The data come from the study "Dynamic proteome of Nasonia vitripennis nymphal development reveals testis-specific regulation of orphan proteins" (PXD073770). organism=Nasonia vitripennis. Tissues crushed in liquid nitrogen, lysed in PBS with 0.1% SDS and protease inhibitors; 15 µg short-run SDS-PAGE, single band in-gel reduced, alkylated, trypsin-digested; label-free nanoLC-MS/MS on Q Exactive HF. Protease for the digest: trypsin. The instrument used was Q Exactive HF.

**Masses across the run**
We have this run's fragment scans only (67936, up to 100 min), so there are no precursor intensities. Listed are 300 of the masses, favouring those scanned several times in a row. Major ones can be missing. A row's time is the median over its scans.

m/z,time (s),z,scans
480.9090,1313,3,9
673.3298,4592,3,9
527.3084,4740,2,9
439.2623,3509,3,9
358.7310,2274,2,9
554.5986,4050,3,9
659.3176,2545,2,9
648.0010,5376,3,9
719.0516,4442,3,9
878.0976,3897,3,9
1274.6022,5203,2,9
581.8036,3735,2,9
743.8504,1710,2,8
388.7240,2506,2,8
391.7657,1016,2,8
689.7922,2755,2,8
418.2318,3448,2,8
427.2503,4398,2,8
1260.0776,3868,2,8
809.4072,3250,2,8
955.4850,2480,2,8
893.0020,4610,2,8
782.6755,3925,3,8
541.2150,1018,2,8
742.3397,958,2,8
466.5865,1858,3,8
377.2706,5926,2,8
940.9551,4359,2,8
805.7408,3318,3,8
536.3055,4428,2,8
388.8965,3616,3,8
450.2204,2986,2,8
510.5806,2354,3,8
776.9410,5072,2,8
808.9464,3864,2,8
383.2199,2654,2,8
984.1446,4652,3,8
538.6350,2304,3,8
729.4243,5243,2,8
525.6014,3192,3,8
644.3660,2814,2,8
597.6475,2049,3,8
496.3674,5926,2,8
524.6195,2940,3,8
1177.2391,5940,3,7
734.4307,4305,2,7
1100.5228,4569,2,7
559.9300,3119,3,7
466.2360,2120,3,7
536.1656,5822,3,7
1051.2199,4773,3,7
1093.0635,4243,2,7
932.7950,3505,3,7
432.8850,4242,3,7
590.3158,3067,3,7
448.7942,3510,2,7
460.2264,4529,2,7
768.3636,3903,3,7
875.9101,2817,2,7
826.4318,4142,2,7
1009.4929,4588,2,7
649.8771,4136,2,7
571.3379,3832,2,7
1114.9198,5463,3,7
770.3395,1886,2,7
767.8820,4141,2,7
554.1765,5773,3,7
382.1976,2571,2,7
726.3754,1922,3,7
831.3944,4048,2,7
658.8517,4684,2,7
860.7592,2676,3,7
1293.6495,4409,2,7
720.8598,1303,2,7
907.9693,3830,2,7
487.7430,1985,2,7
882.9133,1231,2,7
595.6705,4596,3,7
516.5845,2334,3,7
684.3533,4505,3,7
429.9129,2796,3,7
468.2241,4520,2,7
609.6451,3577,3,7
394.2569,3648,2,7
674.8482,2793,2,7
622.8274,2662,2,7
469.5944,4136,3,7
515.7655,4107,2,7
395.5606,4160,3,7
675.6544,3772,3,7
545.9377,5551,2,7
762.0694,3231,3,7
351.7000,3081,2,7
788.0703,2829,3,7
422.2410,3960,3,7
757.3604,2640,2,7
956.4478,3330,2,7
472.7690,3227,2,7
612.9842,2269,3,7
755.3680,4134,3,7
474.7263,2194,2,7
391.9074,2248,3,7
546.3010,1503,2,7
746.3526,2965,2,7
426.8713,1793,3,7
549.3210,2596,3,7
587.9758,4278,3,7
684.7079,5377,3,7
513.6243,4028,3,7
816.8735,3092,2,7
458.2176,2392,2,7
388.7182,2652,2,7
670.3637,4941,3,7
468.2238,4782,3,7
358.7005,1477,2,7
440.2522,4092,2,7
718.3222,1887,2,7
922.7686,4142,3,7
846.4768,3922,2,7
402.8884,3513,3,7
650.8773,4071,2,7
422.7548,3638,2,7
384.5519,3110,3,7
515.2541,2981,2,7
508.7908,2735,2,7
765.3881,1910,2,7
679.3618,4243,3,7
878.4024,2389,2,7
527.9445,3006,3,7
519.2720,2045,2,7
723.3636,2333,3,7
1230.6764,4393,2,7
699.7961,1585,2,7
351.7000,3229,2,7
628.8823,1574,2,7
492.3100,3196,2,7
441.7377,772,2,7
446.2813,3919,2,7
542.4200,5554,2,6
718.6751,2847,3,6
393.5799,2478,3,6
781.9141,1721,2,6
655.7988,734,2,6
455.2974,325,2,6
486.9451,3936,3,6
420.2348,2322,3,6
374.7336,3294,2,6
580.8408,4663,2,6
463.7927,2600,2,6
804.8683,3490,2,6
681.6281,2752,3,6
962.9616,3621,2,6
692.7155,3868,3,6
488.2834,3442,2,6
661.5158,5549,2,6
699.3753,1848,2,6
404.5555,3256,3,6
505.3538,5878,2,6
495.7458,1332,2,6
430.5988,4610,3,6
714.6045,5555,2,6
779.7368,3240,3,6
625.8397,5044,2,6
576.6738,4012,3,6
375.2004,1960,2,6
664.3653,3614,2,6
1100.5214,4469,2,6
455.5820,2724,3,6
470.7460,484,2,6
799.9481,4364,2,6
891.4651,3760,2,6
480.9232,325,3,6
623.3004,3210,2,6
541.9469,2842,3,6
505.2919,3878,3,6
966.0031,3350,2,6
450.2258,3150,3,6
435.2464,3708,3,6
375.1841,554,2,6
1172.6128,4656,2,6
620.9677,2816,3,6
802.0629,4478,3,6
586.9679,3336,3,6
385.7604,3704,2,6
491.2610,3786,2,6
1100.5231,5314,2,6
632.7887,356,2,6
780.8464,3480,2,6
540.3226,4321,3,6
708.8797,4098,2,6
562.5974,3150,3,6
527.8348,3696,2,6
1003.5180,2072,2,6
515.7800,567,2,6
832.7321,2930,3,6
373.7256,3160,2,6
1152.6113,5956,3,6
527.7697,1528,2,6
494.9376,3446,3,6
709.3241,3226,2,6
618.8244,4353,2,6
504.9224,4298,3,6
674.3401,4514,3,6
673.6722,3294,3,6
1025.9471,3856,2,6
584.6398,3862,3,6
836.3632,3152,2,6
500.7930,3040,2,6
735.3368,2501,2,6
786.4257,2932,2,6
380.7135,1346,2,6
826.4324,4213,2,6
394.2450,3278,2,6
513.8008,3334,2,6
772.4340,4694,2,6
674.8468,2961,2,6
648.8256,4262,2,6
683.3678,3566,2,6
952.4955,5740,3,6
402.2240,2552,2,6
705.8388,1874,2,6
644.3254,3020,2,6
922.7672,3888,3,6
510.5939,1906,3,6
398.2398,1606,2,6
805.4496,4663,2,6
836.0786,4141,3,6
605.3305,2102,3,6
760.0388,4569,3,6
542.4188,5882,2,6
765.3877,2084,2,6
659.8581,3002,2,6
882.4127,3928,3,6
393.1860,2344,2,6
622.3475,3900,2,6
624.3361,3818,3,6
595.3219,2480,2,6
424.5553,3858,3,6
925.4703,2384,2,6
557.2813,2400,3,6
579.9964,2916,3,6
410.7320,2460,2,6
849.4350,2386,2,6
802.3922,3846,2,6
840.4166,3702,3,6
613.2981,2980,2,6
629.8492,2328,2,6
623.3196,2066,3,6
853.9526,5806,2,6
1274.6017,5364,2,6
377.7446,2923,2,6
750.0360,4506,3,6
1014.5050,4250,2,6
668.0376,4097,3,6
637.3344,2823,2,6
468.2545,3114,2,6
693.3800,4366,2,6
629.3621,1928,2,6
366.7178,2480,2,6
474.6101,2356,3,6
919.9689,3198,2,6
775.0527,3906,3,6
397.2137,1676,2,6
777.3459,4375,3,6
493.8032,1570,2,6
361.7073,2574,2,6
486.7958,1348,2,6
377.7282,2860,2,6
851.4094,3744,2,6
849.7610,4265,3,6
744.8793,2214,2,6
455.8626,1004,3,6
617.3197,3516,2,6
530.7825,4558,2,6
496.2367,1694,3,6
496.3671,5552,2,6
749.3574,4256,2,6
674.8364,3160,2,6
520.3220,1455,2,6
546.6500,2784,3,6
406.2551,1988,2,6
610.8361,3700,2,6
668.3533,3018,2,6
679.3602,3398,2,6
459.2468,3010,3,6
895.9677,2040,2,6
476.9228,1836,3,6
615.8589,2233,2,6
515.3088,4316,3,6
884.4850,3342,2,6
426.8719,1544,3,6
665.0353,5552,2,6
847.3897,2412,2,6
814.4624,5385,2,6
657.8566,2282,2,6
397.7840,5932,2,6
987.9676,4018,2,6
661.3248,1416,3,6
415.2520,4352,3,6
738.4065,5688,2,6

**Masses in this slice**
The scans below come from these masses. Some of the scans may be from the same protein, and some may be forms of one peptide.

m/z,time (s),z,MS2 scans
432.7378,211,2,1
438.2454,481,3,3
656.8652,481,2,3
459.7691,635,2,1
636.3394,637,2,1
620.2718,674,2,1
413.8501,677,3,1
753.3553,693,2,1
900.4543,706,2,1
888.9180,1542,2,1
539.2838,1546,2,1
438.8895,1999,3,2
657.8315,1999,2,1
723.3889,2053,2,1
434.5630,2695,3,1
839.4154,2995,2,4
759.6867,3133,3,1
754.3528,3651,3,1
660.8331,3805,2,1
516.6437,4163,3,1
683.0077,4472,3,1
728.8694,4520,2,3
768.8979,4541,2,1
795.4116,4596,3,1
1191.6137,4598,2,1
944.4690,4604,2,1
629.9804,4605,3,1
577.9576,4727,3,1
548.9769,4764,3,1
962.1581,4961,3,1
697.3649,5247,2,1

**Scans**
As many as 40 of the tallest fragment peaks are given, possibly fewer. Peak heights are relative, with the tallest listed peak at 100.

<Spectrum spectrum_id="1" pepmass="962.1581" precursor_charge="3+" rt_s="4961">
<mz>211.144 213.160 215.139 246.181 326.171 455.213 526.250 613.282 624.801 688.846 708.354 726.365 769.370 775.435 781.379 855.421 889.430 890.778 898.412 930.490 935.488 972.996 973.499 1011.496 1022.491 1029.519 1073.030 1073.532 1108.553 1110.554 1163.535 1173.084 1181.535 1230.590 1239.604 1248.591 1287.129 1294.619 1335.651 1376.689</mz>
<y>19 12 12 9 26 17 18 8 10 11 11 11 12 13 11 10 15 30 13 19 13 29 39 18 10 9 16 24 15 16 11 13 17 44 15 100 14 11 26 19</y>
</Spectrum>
Assigned peaks:
y(2): 246.18
y(7): 775.44
y(9): 1022.49
y(11): 1248.59
y(11)(2+): 624.80
y(12): 1376.69
y(12)(2+): 688.85
y(17)(2+): 1029.52
y(18)(2+): 1073.03
y(19)(2+): 1108.55
y(20)(2+): 1173.08
y(21)(2+): 1230.59
y(22)(2+): 1287.13
y(23)(2+): 1335.65
y(23)(3+): 890.78
b(2): 213.16
int(PL): 211.14
int(PLD): 326.17
int(PLDE): 455.21
int(PLDEA): 526.25
int(PLDEAS): 613.28
y(18)(2+) M+1: 1073.53
What it could be: {"LVPLDEASLYYEIKPESC[Carbamidomethyl]PFADVVK at M+2": 0.99}
Protein: Isoleucine--tRNA ligase, cytoplasmic (100119155, A0A7M7GD49)

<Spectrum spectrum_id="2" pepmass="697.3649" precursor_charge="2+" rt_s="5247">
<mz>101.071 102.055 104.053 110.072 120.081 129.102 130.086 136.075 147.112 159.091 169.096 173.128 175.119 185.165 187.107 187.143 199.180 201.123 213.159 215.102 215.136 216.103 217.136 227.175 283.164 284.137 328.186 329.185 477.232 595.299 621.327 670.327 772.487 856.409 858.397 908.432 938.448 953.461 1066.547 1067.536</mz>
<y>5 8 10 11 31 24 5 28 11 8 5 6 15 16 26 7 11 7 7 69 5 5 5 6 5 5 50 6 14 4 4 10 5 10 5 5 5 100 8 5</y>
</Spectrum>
Assigned peaks:
y(1): 175.12
y(5): 670.33
y(6): 856.41
y(7): 953.46
y(7)(2+): 477.23
y(8): 1066.55
b(2): 215.10
b(3): 328.19
a(2): 187.11
int(VL-CO): 185.17
int(LL-CO): 199.18
int(VL): 213.16
int(LL): 227.18
int(PW): 284.14
immonium F: 120.08
immonium Y: 136.08
immonium W: 159.09
b(2) M+1: 216.10
What it could be: {"DVLLPWYNAFR": 0.99}
Protein: Isoleucine--tRNA ligase, cytoplasmic (100119155, A0A7M7GD49)

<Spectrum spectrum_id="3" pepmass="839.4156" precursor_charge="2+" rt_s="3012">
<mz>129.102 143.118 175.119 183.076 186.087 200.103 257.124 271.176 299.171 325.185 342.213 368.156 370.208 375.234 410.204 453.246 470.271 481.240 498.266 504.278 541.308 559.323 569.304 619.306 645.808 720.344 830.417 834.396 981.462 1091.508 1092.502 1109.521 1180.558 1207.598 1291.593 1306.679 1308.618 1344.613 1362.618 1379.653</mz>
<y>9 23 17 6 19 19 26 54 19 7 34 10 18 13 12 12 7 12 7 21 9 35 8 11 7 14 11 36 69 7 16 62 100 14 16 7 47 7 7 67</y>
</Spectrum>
Assigned peaks:
y(5): 559.32
b(2): 257.12
y(1)-H2O: 129.10
b(3)-NH3: 368.16
parent-H2O(2+): 830.42
What it could be: {"QQQQ[Deamidated]FQSSGVPPFAK": 0.20, "QQQQFQ[Deamidated]SSGVPPFAK": 0.10, "QQQ[Deamidated]QFQSSGVPPFAK": 0.05, "QLQGQEYADVASGRR": 0.05, "something else": 0.60}
Protein: Isoleucine--tRNA ligase, cytoplasmic (100119155, A0A7M7GD49), if the peptide is right

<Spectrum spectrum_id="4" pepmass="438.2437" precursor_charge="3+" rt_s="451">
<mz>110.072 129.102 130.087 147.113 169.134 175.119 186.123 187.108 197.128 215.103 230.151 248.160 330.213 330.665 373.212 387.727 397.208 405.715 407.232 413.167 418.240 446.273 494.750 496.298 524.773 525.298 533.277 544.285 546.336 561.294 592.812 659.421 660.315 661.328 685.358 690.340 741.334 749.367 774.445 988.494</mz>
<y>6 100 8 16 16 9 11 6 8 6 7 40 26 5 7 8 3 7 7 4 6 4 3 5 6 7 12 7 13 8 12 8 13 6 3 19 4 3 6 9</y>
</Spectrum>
Assigned peaks:
y(1): 147.11
y(2): 248.16
y(6): 660.32
y(6)(2+): 330.67
y(9): 988.49
y(9)(2+): 494.75
y(10)(2+): 544.29
y(11)(2+): 592.81
b(5): 525.30
b(10)(2+): 533.28
y(1)-H2O: 129.10
y(1)-NH3: 130.09
y(2)-H2O: 230.15
b(10)-NH3(2+): 524.77
int(PVAE): 397.21
int(PEAD): 413.17
What it could be: {"KPVAEKPEADTK": 0.99}
Protein: Epidermal cell surface receptor (A0A7M7T9C0)
Probable second peptide in the scan: VDIKDRK, 2+, precursor 437.26. Ions: b(2) 215.10, y(3) 418.24, y(4) 546.34, y(5) 659.42, y(6) 774.45

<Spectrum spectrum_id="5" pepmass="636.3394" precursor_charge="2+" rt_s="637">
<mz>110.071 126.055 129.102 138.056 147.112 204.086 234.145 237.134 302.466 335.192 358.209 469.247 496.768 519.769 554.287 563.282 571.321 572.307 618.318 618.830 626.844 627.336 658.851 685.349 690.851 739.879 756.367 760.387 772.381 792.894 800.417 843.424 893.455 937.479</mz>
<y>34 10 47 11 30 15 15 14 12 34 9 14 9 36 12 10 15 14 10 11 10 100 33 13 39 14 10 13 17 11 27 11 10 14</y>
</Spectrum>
Assigned peaks:
y(1): 147.11
y(2): 234.15
y(3): 335.19
b(7): 800.42
b(8): 937.48
b(8)(2+): 469.25
b(9)(2+): 519.77
b(10)(2+): 563.28
y(1)-H2O: 129.10
y(7)-H2O: 756.37
b(10)-H2O(2+): 554.29
parent-H2O(2+): 627.34
immonium H: 110.07
What it could be: {"LRDLSNTHTSK": 0.60, "something else": 0.40}
Protein: Epidermal cell surface receptor (A0A7M7T9C0), if the peptide is right

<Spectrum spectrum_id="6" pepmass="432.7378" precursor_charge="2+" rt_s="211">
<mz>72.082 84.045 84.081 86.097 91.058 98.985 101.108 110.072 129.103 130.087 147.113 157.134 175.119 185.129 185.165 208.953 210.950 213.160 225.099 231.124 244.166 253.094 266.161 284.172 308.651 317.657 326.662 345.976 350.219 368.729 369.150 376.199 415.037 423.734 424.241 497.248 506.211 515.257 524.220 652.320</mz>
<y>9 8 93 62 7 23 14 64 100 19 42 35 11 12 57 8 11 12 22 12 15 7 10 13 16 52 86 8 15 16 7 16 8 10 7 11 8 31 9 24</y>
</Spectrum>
Assigned peaks:
y(1): 147.11
y(2): 284.17
y(5): 515.26
y(6): 652.32
y(6)(2+): 326.66
y(7)(2+): 376.20
b(2): 213.16
b(3): 350.22
y(1)-H2O: 129.10
y(1)-NH3: 130.09
y(2)-H2O: 266.16
y(5)-H2O: 497.25
y(6)-H2O(2+): 317.66
a(2): 185.17
parent-H2O(2+): 423.73
int(HS): 225.10
int(HSGS): 369.15
immonium V: 72.08
immonium K-NH3: 84.08
immonium L/I: 86.10
immonium K: 101.11
immonium H: 110.07
What it could be: {"LVHSGSHK": 0.99}
Protein: Isoleucine--tRNA ligase, cytoplasmic (100119155, A0A7M7GD49)

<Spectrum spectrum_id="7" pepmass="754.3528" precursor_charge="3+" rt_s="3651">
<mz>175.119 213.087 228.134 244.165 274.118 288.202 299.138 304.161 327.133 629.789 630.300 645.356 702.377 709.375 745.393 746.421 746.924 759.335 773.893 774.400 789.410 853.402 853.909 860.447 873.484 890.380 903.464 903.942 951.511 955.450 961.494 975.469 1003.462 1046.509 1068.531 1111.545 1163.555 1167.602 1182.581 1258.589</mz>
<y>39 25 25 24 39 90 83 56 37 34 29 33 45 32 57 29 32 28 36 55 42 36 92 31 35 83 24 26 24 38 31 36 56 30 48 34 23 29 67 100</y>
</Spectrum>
Assigned peaks:
y(1): 175.12
y(2): 304.16
y(5): 645.36
y(6): 774.40
y(8): 975.47
y(9): 1046.51
y(11): 1258.59
b(7): 759.34
b(8): 890.38
b(9): 1003.46
What it could be: {"GSSVHYQMIPDASNELIDER": 0.90}
Protein: Isoleucine--tRNA ligase, cytoplasmic (100119155, A0A7M7GD49)

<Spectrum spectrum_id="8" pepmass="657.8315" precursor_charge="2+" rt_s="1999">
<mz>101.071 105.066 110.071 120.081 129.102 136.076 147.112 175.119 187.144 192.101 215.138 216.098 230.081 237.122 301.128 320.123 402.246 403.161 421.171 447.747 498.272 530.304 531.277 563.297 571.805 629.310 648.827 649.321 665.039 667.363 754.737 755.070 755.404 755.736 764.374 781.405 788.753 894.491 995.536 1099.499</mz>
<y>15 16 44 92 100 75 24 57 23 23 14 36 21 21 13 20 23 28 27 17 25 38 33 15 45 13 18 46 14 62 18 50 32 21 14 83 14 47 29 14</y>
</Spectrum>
Assigned peaks:
y(1): 175.12
y(3): 402.25
y(4): 530.30
y(5): 667.36
y(6): 781.41
y(7): 894.49
y(7)(2+): 447.75
y(8): 995.54
y(8)(2+): 498.27
y(9)(2+): 571.81
b(3): 320.12
b(4): 421.17
y(6)-NH3: 764.37
y(9)-NH3(2+): 563.30
b(4)-H2O: 403.16
parent-H2O(2+): 648.83
parent-NH3(2+): 649.32
int(TL-CO): 187.14
int(TL): 215.14
immonium Q: 101.07
immonium H: 110.07
immonium F: 120.08
What it could be: {"GDFTLNHQNLR": 0.99}
Protein: Isoleucine--tRNA ligase, cytoplasmic (100119155, A0A7M7GD49)

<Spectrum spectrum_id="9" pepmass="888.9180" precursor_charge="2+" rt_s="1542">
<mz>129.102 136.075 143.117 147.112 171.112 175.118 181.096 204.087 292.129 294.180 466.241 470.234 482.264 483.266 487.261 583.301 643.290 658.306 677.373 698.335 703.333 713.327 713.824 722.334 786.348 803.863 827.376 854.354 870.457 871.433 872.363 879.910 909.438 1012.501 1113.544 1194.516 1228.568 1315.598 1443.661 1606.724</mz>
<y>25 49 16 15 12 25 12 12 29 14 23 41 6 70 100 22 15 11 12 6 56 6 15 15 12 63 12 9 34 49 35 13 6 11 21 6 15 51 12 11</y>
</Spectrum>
Assigned peaks:
y(1): 147.11
y(2): 294.18
y(4): 482.26
y(5): 583.30
y(6): 698.34
y(7): 827.38
y(9): 1012.50
y(10): 1113.54
y(11): 1228.57
y(12): 1315.60
y(12)(2+): 658.31
y(13): 1443.66
y(13)(2+): 722.33
y(14): 1606.72
y(14)(2+): 803.86
b(2): 171.11
b(11): 1194.52
y(1)-H2O: 129.10
y(13)-H2O(2+): 713.33
y(13)-NH3(2+): 713.82
a(2): 143.12
parent-H2O(2+): 879.91
int(YQ): 292.13
immonium Y: 136.08
What it could be: {"AVYQSDTGKEDTSTFK": 0.99}
Protein: Epidermal cell surface receptor (A0A7M7T9C0)

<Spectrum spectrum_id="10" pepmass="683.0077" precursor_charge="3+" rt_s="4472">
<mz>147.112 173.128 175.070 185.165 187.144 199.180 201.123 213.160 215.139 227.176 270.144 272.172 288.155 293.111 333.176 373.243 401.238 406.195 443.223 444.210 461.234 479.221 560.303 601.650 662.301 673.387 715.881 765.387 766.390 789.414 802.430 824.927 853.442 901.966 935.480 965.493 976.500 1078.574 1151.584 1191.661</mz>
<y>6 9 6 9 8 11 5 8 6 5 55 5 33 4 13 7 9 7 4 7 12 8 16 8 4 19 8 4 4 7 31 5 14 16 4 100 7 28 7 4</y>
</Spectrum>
Assigned peaks:
y(1): 147.11
y(8): 976.50
b(5): 662.30
b(8)(2+): 479.22
What it could be: {"RFGWDTHGLPVEFEIDK at M+1": 0.55, "something else": 0.45}
Protein: Isoleucine--tRNA ligase, cytoplasmic (100119155, A0A7M7GD49), if the peptide is right

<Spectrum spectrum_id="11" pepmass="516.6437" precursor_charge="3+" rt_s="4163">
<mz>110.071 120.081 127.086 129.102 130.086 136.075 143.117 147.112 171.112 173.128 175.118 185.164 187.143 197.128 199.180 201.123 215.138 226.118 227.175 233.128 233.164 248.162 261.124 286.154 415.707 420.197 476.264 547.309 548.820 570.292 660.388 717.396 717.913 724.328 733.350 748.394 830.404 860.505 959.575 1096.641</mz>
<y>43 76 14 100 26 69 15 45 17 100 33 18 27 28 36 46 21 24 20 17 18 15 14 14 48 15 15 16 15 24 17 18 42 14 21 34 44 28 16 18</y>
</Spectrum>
Assigned peaks:
y(1): 147.11
y(2): 248.16
y(4): 476.26
y(5): 547.31
y(6): 660.39
y(8): 860.51
y(9): 959.58
y(10): 1096.64
y(10)(2+): 548.82
y(14)(2+): 717.91
b(2): 171.11
y(1)-H2O: 129.10
y(1)-NH3: 130.09
a(2): 143.12
int(GPA): 226.12
immonium H: 110.07
What it could be: {"IGPAIHVSLLAEVTK": 0.99}
Protein: Epidermal cell surface receptor (A0A7M7T9C0)

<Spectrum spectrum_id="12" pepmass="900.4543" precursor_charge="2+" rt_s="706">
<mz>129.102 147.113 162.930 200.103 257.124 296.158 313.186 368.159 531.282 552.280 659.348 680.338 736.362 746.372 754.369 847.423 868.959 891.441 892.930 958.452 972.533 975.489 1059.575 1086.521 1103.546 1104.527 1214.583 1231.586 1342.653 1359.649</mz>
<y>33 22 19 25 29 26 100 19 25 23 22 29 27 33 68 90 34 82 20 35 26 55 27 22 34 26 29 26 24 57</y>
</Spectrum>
Assigned peaks:
y(1): 147.11
y(4): 531.28
y(5): 659.35
y(6): 746.37
y(7): 847.42
y(8): 975.49
y(9): 1103.55
y(9)(2+): 552.28
y(10): 1231.59
y(11): 1359.65
y(11)(2+): 680.34
b(2): 200.10
b(3): 313.19
y(1)-H2O: 129.10
y(8)-NH3: 958.45
y(9)-NH3: 1086.52
y(10)-NH3: 1214.58
y(11)-NH3: 1342.65
b(3)-NH3: 296.16
parent-H2O(2+): 891.44
int(QQ): 257.12
What it could be: {"QALQQQQQTSQQQQK": 0.99}
Protein: Uncharacterized protein (A0A7M7PW78)

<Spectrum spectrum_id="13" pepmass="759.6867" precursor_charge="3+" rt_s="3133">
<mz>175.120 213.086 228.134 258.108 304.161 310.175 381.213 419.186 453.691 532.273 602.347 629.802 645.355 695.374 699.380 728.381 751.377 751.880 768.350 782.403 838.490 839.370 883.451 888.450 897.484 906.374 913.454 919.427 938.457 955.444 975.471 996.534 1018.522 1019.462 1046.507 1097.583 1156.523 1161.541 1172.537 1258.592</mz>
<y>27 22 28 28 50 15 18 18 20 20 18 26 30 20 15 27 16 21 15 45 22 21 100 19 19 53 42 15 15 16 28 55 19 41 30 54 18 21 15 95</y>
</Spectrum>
Compared with scan 7, this peptide measures about 16.00 Da heavier. Shared peaks include that scan's y(1), y(2), y(5), y(8), y(9) and y(11). Shifted by that mass: scan 7's b(8) to 906.37, b(9) to 1019.46.
Assigned peaks:
y(1): 175.12
y(2): 304.16
y(3): 419.19
y(4): 532.27
y(5): 645.36
y(7): 888.45
y(8): 975.47
y(9): 1046.51
y(10): 1161.54
y(11): 1258.59
y(11)(2+): 629.80
b(8): 906.37
b(8)(2+): 453.69
b(9): 1019.46
int(PD): 213.09
What it could be: {"GSSVHYQM[Oxidation]IPDASNELIDER": 0.99}
Protein: Isoleucine--tRNA ligase, cytoplasmic (100119155, A0A7M7GD49)
Probable second peptide in the scan: STSFTLTSSQVAYK, 2+, precursor 760.39. Ions: y(2) 310.18, y(3) 381.21, y(6) 695.37, y(7) 782.40, y(8) 883.45, y(9) 996.53, y(10) 1097.58

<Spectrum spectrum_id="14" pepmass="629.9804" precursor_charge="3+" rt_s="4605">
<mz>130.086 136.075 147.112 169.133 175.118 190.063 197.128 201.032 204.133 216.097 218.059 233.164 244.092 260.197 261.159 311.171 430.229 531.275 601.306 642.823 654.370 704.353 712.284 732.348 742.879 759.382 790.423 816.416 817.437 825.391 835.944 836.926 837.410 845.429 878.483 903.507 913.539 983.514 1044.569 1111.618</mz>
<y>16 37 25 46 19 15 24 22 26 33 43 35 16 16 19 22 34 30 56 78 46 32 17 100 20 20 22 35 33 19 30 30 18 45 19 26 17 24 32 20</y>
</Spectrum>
Assigned peaks:
y(1): 147.11
y(2): 260.20
y(8): 983.51
y(9): 1111.62
y(11)(2+): 654.37
y(14)(2+): 835.94
b(2): 218.06
y(1)-NH3: 130.09
a(2): 190.06
immonium Y: 136.08
What it could be: {"GC[Carbamidomethyl]FTDPVKDFQGLYIK": 0.90}
Protein: Isoleucine--tRNA ligase, cytoplasmic (100119155, A0A7M7GD49)

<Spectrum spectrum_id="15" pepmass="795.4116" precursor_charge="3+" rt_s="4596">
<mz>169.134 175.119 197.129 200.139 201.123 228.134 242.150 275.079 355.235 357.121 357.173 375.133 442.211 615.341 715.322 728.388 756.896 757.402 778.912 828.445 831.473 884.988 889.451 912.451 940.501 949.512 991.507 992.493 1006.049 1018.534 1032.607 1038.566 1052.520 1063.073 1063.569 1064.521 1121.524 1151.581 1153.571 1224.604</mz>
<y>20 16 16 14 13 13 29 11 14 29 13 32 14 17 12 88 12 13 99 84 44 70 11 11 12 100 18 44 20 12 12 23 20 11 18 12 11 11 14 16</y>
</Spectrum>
Assigned peaks:
y(7): 831.47
y(8): 991.51
b(2): 201.12
b(7): 715.32
What it could be: {"LSANEAEPVLNGPVC[Carbamidomethyl]PFVNVQK at M+2": 0.50, "LSANEAEPVLN[Deamidated]GPVC[Carbamidomethyl]PFVNVQK at M+1": 0.10, "something else": 0.40}
Protein: Isoleucine--tRNA ligase, cytoplasmic (100119155, A0A7M7GD49), if the peptide is right

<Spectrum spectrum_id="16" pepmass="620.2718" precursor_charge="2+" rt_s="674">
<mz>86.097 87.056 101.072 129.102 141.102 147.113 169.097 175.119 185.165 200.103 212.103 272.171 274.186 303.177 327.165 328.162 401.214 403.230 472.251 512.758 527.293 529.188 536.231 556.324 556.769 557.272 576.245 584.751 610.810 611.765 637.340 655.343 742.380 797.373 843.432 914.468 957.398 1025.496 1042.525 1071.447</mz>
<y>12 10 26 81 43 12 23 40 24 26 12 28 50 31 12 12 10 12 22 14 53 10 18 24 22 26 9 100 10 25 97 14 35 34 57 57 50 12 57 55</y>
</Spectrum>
Assigned peaks:
y(1): 175.12
y(2): 274.19
y(3): 403.23
y(5): 637.34
y(6): 797.37
y(7): 957.40
y(8): 1071.45
y(8)(2+): 536.23
y(9)(2+): 584.75
b(2): 169.10
y(9)-NH3(2+): 576.25
a(2): 141.10
parent-NH3(2+): 611.77
int(PN): 212.10
immonium N: 87.06
What it could be: {"APNC[Carbamidomethyl]C[Carbamidomethyl]PHEVR": 0.99}
Protein: Epidermal cell surface receptor (A0A7M7T9C0)

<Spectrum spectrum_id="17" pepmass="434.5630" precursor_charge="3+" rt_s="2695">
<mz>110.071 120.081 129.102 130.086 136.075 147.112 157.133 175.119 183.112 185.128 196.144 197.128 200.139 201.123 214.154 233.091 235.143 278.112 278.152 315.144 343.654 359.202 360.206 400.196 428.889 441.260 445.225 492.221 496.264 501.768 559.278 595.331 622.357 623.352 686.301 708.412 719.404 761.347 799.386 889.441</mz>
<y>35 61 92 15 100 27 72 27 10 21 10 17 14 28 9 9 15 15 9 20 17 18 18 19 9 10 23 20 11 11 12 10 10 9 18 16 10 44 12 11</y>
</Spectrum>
Assigned peaks:
y(1): 147.11
y(2): 278.15
y(7): 761.35
y(8): 889.44
y(8)(2+): 445.23
y(9)(2+): 501.77
y(10)(2+): 559.28
b(2): 185.13
y(1)-H2O: 129.10
y(1)-NH3: 130.09
a(2): 157.13
parent-NH3(3+): 428.89
What it could be: {"ALDIKGPDDVMK": 0.99}
Protein: Isoleucine--tRNA ligase, cytoplasmic (100119155, A0A7M7GD49)

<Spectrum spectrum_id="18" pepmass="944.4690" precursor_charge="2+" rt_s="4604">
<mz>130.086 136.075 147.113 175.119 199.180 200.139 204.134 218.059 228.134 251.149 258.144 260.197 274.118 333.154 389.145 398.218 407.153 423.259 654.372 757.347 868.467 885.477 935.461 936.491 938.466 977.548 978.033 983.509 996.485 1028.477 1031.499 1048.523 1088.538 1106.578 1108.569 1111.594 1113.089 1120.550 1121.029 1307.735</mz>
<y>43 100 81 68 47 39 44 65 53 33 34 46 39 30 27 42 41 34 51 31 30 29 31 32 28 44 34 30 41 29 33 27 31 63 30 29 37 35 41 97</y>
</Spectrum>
Same neutral mass as scan 14, at another charge and at about the same time. The peaks in common include that scan's b(2), y(1), y(2), y(8) and y(11)(2+).
Assigned peaks:
y(1): 147.11
y(2): 260.20
y(3): 423.26
y(8): 983.51
y(11): 1307.74
y(11)(2+): 654.37
b(2): 218.06
y(1)-NH3: 130.09
parent-H2O(2+): 935.46
int(FQG): 333.15
immonium Y: 136.08
What it could be: {"GC[Carbamidomethyl]FTDPVKDFQGLYIK": 0.90}
Protein: Isoleucine--tRNA ligase, cytoplasmic (100119155, A0A7M7GD49)

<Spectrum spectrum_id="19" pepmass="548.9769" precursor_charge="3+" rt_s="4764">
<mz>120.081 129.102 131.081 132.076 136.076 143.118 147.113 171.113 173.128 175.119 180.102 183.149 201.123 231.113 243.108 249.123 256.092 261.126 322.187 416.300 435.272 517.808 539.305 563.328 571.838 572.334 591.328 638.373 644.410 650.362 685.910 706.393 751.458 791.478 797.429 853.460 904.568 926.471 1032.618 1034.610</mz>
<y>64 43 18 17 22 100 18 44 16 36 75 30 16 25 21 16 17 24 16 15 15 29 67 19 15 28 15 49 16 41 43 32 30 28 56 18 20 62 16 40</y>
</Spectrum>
Assigned peaks:
y(1): 175.12
y(5): 539.31
y(6): 638.37
y(7): 751.46
y(10): 1034.61
y(10)(2+): 517.81
b(2): 261.13
immonium F: 120.08
What it could be: {"LM[Oxidation]FTVPSVLVGLHGR at M+3": 0.90}
Protein: Epidermal cell surface receptor (A0A7M7T9C0)
Probable second peptide in the scan: ASDPIQQLFLDKIR, 3+, precursor 548.64. Ions: y(3) 416.30, y(5) 644.41, y(6) 791.48, y(8) 1032.62

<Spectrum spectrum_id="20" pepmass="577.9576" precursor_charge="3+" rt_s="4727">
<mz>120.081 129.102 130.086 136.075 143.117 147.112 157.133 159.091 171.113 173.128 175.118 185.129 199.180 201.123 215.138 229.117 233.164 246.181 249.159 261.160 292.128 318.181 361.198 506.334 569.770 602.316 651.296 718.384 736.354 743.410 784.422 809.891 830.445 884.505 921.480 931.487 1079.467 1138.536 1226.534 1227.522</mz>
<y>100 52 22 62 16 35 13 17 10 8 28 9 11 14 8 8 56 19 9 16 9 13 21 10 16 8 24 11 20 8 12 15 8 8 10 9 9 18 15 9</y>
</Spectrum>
Assigned peaks:
y(1): 147.11
y(2): 246.18
y(4): 506.33
y(6): 784.42
y(7): 921.48
y(9): 1138.54
y(9)(2+): 569.77
y(10)(2+): 651.30
y(12)(2+): 736.35
y(13)(2+): 809.89
b(2): 261.16
b(3): 318.18
b(10): 1226.53
y(1)-H2O: 129.10
y(1)-NH3: 130.09
a(2): 233.16
int(GL-CO): 143.12
int(GL): 171.11
int(DL-CO): 201.12
int(DL): 229.12
immonium F: 120.08
immonium Y: 136.08
What it could be: {"IFGLYGC[Carbamidomethyl]HYDLFVK": 0.99}
Protein: Isoleucine--tRNA ligase, cytoplasmic (100119155, A0A7M7GD49)

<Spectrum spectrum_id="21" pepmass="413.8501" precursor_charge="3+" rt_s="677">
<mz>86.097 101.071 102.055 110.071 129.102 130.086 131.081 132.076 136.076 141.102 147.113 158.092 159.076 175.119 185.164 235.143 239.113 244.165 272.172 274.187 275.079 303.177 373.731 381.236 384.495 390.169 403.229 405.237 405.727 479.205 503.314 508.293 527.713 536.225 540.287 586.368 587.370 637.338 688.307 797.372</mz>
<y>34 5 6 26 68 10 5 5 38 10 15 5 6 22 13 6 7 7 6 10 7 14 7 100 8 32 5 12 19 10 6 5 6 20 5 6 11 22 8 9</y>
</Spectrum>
Same neutral mass as scan 16, at another charge and at about the same time. Shared peaks include that scan's y(1), y(2), y(3), y(5), y(6) and y(8)(2+).
Assigned peaks:
y(1): 175.12
y(2): 274.19
y(3): 403.23
y(4): 540.29
y(5): 637.34
y(6): 797.37
y(7)(2+): 479.21
y(8)(2+): 536.23
y(9)(3+): 390.17
y(1)-NH3: 158.09
y(8)-NH3(2+): 527.71
a(2): 141.10
immonium E: 102.06
immonium H: 110.07
What it could be: {"APNC[Carbamidomethyl]C[Carbamidomethyl]PHEVR": 0.99}
Protein: Epidermal cell surface receptor (A0A7M7T9C0)

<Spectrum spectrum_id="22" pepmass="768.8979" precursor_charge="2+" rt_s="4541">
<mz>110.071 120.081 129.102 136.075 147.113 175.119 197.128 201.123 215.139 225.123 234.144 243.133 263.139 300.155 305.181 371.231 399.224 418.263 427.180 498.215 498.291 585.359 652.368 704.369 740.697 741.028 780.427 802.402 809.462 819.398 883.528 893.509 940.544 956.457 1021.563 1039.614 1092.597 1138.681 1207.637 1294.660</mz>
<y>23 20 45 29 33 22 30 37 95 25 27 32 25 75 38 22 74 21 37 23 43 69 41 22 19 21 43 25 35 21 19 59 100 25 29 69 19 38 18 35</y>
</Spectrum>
Assigned peaks:
y(1): 147.11
y(2): 234.14
y(3): 305.18
y(4): 418.26
y(6): 652.37
y(7): 780.43
y(8): 893.51
y(9): 1021.56
y(10): 1092.60
y(11): 1207.64
y(12): 1294.66
y(13)(2+): 704.37
b(2): 243.13
y(1)-H2O: 129.10
b(2)-H2O: 225.12
b(4)-H2O: 427.18
b(5)-H2O: 498.22
a(2): 215.14
int(LS): 201.12
immonium F: 120.08
What it could be: {"ELSDAQLQSFLASK": 0.99}
Protein: Isoleucine--tRNA ligase, cytoplasmic (100119155, A0A7M7GD49)
Probable second peptide in the scan: ADIVVVGIGQPELVK, 2+, precursor 768.95. Ions: b(3) 300.16, b(4) 399.22, b(5) 498.29, y(5) 585.36, y(8) 883.53, y(9) 940.54, y(10) 1039.61, y(11) 1138.68

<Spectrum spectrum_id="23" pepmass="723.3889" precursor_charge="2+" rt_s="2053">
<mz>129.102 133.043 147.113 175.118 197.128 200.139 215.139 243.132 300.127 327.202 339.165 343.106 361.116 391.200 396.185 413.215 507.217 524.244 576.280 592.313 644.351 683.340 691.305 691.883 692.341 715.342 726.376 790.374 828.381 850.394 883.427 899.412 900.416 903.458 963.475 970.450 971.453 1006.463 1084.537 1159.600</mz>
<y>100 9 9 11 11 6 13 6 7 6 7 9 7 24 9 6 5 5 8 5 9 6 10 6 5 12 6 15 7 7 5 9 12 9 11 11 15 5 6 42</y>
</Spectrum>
Assigned peaks:
y(1): 147.11
y(5): 592.31
y(7): 850.39
y(8): 963.48
y(10): 1159.60
y(11)(2+): 644.35
y(1)-H2O: 129.10
What it could be: {"SAKPVIEETMNVK": 0.99}
Protein: Isoleucine--tRNA ligase, cytoplasmic (100119155, A0A7M7GD49)
Probable second peptide in the scan: EAC[Carbamidomethyl]LAAC[Carbamidomethyl]LNEHR, 2+, precursor 722.33. Ions: y(1) 175.12, b(3) 361.12, y(6) 828.38, y(7) 899.41, y(8) 970.45

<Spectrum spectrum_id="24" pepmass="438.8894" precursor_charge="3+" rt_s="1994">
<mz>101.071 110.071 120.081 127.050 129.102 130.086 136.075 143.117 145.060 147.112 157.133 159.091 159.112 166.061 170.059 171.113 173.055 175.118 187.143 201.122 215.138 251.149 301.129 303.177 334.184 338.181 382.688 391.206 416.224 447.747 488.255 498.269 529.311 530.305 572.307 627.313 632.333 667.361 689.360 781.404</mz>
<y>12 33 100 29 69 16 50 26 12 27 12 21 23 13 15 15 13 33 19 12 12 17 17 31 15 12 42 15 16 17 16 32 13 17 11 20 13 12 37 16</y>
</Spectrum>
The same neutral mass as scan 8, in a different charge state and at about the same time. Recurring here: scan 8's y(1), y(4), y(5), y(6), y(7)(2+) and y(8)(2+).
Assigned peaks:
y(1): 175.12
y(4): 530.31
y(5): 667.36
y(5)(2+): 334.18
y(6): 781.40
y(6)(2+): 391.21
y(7)(2+): 447.75
y(8)(2+): 498.27
b(2): 173.06
y(6)-NH3(2+): 382.69
a(2): 145.06
immonium Q: 101.07
immonium H: 110.07
immonium F: 120.08
What it could be: {"GDFTLNHQNLR": 0.99}
Protein: Isoleucine--tRNA ligase, cytoplasmic (100119155, A0A7M7GD49)

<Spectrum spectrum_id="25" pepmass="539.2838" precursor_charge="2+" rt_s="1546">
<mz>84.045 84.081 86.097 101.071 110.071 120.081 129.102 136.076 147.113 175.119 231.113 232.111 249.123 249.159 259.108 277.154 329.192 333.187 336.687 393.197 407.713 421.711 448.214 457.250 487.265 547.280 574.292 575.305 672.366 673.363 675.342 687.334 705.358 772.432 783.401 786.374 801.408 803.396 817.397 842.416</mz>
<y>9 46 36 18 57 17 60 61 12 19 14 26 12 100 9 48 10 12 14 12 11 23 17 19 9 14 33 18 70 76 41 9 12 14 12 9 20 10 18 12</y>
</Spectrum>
Assigned peaks:
y(1): 147.11
y(8): 672.37
y(8)(2+): 336.69
y(9): 801.41
b(2): 277.15
y(1)-H2O: 129.10
y(9)-H2O: 783.40
a(2): 249.16
immonium E-H2O: 84.05
immonium K-NH3: 84.08
immonium L/I: 86.10
immonium Y: 136.08
What it could be: {"YLEPGSAAAAK": 0.90}
Protein: Isoleucine--tRNA ligase, cytoplasmic (100119155, A0A7M7GD49)
Probable second peptide in the scan: EFQGAVDSAR, 2+, precursor 540.26. Ions: y(1) 175.12, y(3) 333.19, y(4) 448.21, y(5) 547.28, y(7) 675.34, y(8) 803.40

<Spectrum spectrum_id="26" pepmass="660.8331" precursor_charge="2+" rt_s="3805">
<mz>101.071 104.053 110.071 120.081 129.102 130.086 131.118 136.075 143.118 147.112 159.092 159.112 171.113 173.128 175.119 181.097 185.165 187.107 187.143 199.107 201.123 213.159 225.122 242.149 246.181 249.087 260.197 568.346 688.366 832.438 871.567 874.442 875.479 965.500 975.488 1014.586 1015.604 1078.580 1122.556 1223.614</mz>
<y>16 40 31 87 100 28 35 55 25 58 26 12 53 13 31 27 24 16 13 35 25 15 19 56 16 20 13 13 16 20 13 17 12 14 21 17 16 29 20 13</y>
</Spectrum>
Assigned peaks:
y(1): 147.11
y(2): 246.18
y(6): 688.37
y(7): 874.44
y(8): 975.49
y(9): 1122.56
y(10): 1223.61
b(2): 199.11
y(1)-H2O: 129.10
y(1)-NH3: 130.09
b(2)-H2O: 181.10
a(2): 171.11
immonium F: 120.08
immonium W: 159.09
What it could be: {"PTFTWNVDNVK": 0.90}

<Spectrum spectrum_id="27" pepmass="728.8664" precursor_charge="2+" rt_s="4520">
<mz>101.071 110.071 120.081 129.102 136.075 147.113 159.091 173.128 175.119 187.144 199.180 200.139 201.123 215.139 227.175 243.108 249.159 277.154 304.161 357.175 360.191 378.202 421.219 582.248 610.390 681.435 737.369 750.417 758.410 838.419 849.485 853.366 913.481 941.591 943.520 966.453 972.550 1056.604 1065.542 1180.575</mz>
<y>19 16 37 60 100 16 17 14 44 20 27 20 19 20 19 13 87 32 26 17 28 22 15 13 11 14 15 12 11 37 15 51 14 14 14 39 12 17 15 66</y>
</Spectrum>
Assigned peaks:
y(1): 175.12
y(5): 737.37
y(6): 838.42
y(8): 1065.54
y(9): 1180.58
b(2): 277.15
a(2): 249.16
immonium Y: 136.08
immonium W: 159.09
What it could be: {"YIDNLTNWYVR": 0.90}
Protein: Isoleucine--tRNA ligase, cytoplasmic (100119155, A0A7M7GD49)
Probable second peptide in the scan: IYTILGVDYDER, 2+, precursor 728.87. Ions: y(2) 304.16, b(3) 378.20, y(4) 582.25, y(7) 853.37, y(8) 966.45

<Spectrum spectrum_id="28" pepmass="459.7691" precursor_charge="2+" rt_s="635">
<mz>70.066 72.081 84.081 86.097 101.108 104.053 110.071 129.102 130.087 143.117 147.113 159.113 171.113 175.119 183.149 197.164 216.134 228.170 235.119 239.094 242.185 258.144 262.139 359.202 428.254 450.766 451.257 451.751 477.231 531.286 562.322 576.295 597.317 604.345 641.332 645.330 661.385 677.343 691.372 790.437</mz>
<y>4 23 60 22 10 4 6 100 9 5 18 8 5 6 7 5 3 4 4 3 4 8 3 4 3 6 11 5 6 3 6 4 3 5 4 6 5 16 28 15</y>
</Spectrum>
Assigned peaks:
y(1): 147.11
y(2): 262.14
y(4): 477.23
y(5): 576.30
y(6): 677.34
y(7): 790.44
b(2): 242.19
y(1)-H2O: 129.10
y(1)-NH3: 130.09
a(1): 101.11
parent-H2O(2+): 450.77
parent-NH3(2+): 451.26
immonium V: 72.08
immonium K-NH3: 84.08
immonium L/I: 86.10
What it could be: {"KLTVTNDK": 0.90}
Protein: Isoleucine--tRNA ligase, cytoplasmic (100119155, A0A7M7GD49)

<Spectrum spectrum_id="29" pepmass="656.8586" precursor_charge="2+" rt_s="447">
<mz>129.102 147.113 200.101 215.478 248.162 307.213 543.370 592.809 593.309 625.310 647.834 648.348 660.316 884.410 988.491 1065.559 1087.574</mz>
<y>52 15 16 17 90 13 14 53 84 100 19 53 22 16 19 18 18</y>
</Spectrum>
Same neutral mass as scan 4, at another charge and at about the same time. Shared peaks include scan 4's y(1), y(2), y(6), y(9) and y(11)(2+).
Assigned peaks:
y(1): 147.11
y(2): 248.16
y(6): 660.32
y(9): 988.49
y(10): 1087.57
y(11)(2+): 592.81
b(10): 1065.56
y(1)-H2O: 129.10
b(3)-H2O: 307.21
parent-NH3(2+): 648.35
What it could be: {"KPVAEKPEADTK": 0.99}
Protein: Epidermal cell surface receptor (A0A7M7T9C0)

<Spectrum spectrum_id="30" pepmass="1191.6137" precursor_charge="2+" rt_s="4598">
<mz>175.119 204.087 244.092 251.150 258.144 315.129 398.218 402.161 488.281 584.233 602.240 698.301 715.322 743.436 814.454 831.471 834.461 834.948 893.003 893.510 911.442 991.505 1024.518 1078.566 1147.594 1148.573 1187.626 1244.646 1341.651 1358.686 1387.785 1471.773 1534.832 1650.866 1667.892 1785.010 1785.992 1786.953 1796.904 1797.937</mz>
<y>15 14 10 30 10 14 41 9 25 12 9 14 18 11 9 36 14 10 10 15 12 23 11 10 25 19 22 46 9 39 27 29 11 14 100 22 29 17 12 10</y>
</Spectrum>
Assigned peaks:
y(4): 488.28
y(7): 831.47
y(8): 991.51
y(10): 1187.63
y(11): 1244.65
y(12): 1358.69
y(13): 1471.77
y(15): 1667.89
y(15)(2+): 834.46
y(16): 1796.90
b(7): 715.32
b(9): 911.44
b(10): 1024.52
y(2)-NH3: 258.14
y(7)-NH3: 814.45
y(12)-NH3: 1341.65
y(15)-NH3: 1650.87
b(7)-NH3: 698.30
int(NE): 244.09
int(ANE): 315.13
int(SANE): 402.16
What it could be: {"LSANEAEPVLNGPVC[Carbamidomethyl]PFVNVQK": 0.90}
Protein: Isoleucine--tRNA ligase, cytoplasmic (100119155, A0A7M7GD49)

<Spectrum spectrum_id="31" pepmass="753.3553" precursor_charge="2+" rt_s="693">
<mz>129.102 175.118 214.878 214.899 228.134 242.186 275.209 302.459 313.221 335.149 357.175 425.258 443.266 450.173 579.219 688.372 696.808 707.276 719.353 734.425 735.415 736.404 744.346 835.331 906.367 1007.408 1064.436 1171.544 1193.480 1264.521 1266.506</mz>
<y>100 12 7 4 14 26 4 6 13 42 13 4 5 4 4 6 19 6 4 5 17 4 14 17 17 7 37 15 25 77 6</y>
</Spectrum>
Assigned peaks:
y(1): 175.12
y(2): 335.15
y(3): 450.17
y(4): 579.22
y(5): 707.28
y(6): 835.33
y(7): 906.37
y(8): 1007.41
y(9): 1064.44
y(10): 1193.48
y(11): 1264.52
y(12)(2+): 696.81
b(2): 242.19
b(3): 313.22
b(11): 1171.54
parent-H2O(2+): 744.35
What it could be: {"LKAEGTAQQEDC[Carbamidomethyl]R": 0.99}
Protein: Isoleucine--tRNA ligase, cytoplasmic (100119155, A0A7M7GD49)

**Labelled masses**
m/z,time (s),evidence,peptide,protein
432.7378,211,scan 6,LVHSGSHK,"Isoleucine--tRNA ligase, cytoplasmic (A0A7M7GD49)"
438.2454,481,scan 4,KPVAEKPEADTK,Epidermal cell surface receptor (A0A7M7T9C0)
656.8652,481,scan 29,KPVAEKPEADTK,Epidermal cell surface receptor (A0A7M7T9C0)
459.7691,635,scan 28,KLTVTNDK,"Isoleucine--tRNA ligase, cytoplasmic (A0A7M7GD49)"
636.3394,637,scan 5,LRDLSNTHTSK (uncertain),"Epidermal cell surface receptor (A0A7M7T9C0), if the peptide is right"
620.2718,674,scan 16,APNC[Carbamidomethyl]C[Carbamidomethyl]PHEVR,Epidermal cell surface receptor (A0A7M7T9C0)
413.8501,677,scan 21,APNC[Carbamidomethyl]C[Carbamidomethyl]PHEVR,Epidermal cell surface receptor (A0A7M7T9C0)
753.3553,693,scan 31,LKAEGTAQQEDC[Carbamidomethyl]R,"Isoleucine--tRNA ligase, cytoplasmic (A0A7M7GD49)"
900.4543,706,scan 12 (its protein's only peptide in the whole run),QALQQQQQTSQQQQK,Uncharacterized protein (A0A7M7PW78) (rests on one peptide)
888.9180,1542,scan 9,AVYQSDTGKEDTSTFK,Epidermal cell surface receptor (A0A7M7T9C0)
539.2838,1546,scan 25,YLEPGSAAAAK,"Isoleucine--tRNA ligase, cytoplasmic (A0A7M7GD49)"
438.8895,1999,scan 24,GDFTLNHQNLR,"Isoleucine--tRNA ligase, cytoplasmic (A0A7M7GD49)"
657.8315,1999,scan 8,GDFTLNHQNLR,"Isoleucine--tRNA ligase, cytoplasmic (A0A7M7GD49)"
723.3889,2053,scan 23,SAKPVIEETMNVK,"Isoleucine--tRNA ligase, cytoplasmic (A0A7M7GD49)"
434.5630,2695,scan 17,ALDIKGPDDVMK,"Isoleucine--tRNA ligase, cytoplasmic (A0A7M7GD49)"
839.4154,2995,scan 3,QQQQ[Deamidated]FQSSGVPPFAK (only a guess),"Isoleucine--tRNA ligase, cytoplasmic (A0A7M7GD49), if the peptide is right"
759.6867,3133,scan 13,GSSVHYQM[Oxidation]IPDASNELIDER,"Isoleucine--tRNA ligase, cytoplasmic (A0A7M7GD49)"
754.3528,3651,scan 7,GSSVHYQMIPDASNELIDER,"Isoleucine--tRNA ligase, cytoplasmic (A0A7M7GD49)"
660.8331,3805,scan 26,PTFTWNVDNVK,-
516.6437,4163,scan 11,IGPAIHVSLLAEVTK,Epidermal cell surface receptor (A0A7M7T9C0)
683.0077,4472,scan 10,RFGWDTHGLPVEFEIDK at M+1 (uncertain),"Isoleucine--tRNA ligase, cytoplasmic (A0A7M7GD49), if the peptide is right"
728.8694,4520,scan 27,YIDNLTNWYVR,"Isoleucine--tRNA ligase, cytoplasmic (A0A7M7GD49)"
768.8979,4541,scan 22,ELSDAQLQSFLASK,"Isoleucine--tRNA ligase, cytoplasmic (A0A7M7GD49)"
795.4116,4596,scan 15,LSANEAEPVLNGPVC[Carbamidomethyl]PFVNVQK at M+2 (uncertain),"Isoleucine--tRNA ligase, cytoplasmic (A0A7M7GD49), if the peptide is right"
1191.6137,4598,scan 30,LSANEAEPVLNGPVC[Carbamidomethyl]PFVNVQK,"Isoleucine--tRNA ligase, cytoplasmic (A0A7M7GD49)"
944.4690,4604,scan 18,GC[Carbamidomethyl]FTDPVKDFQGLYIK,"Isoleucine--tRNA ligase, cytoplasmic (A0A7M7GD49)"
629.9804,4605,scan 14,GC[Carbamidomethyl]FTDPVKDFQGLYIK,"Isoleucine--tRNA ligase, cytoplasmic (A0A7M7GD49)"
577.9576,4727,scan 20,IFGLYGC[Carbamidomethyl]HYDLFVK,"Isoleucine--tRNA ligase, cytoplasmic (A0A7M7GD49)"
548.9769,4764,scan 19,LM[Oxidation]FTVPSVLVGLHGR at M+3,Epidermal cell surface receptor (A0A7M7T9C0)
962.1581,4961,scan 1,LVPLDEASLYYEIKPESC[Carbamidomethyl]PFADVVK at M+2,"Isoleucine--tRNA ligase, cytoplasmic (A0A7M7GD49)"
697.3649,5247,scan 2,DVLLPWYNAFR,"Isoleucine--tRNA ligase, cytoplasmic (A0A7M7GD49)"

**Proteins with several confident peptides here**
- Scans 1, 2, 6, 7, 8, 13, 14, 17, 18, 20, 22, 23, 24, 25, 27, 28, 30 and 31: 15 peptides of Isoleucine--tRNA ligase, cytoplasmic (100119155, A0A7M7GD49). These scans cover residues 99-110, 356-371, 387-394, 652-662, 726-736, 742-754, 789-819, 880-887, 920-933, 1007-1031, 1054-1066, 1152-1165, 1194-1215 and 1229-1239 of its 1268 residues. Scans 3, 10 and 15 may belong here too.
- Scans 4, 9, 11, 16, 19, 21 and 29: 5 peptides of Epidermal cell surface receptor (A0A7M7T9C0). These scans cover residues 66-77, 429-443, 518-527, 1124-1138 and 1360-1375 of its 1530 residues. Scan 5 may belong here too.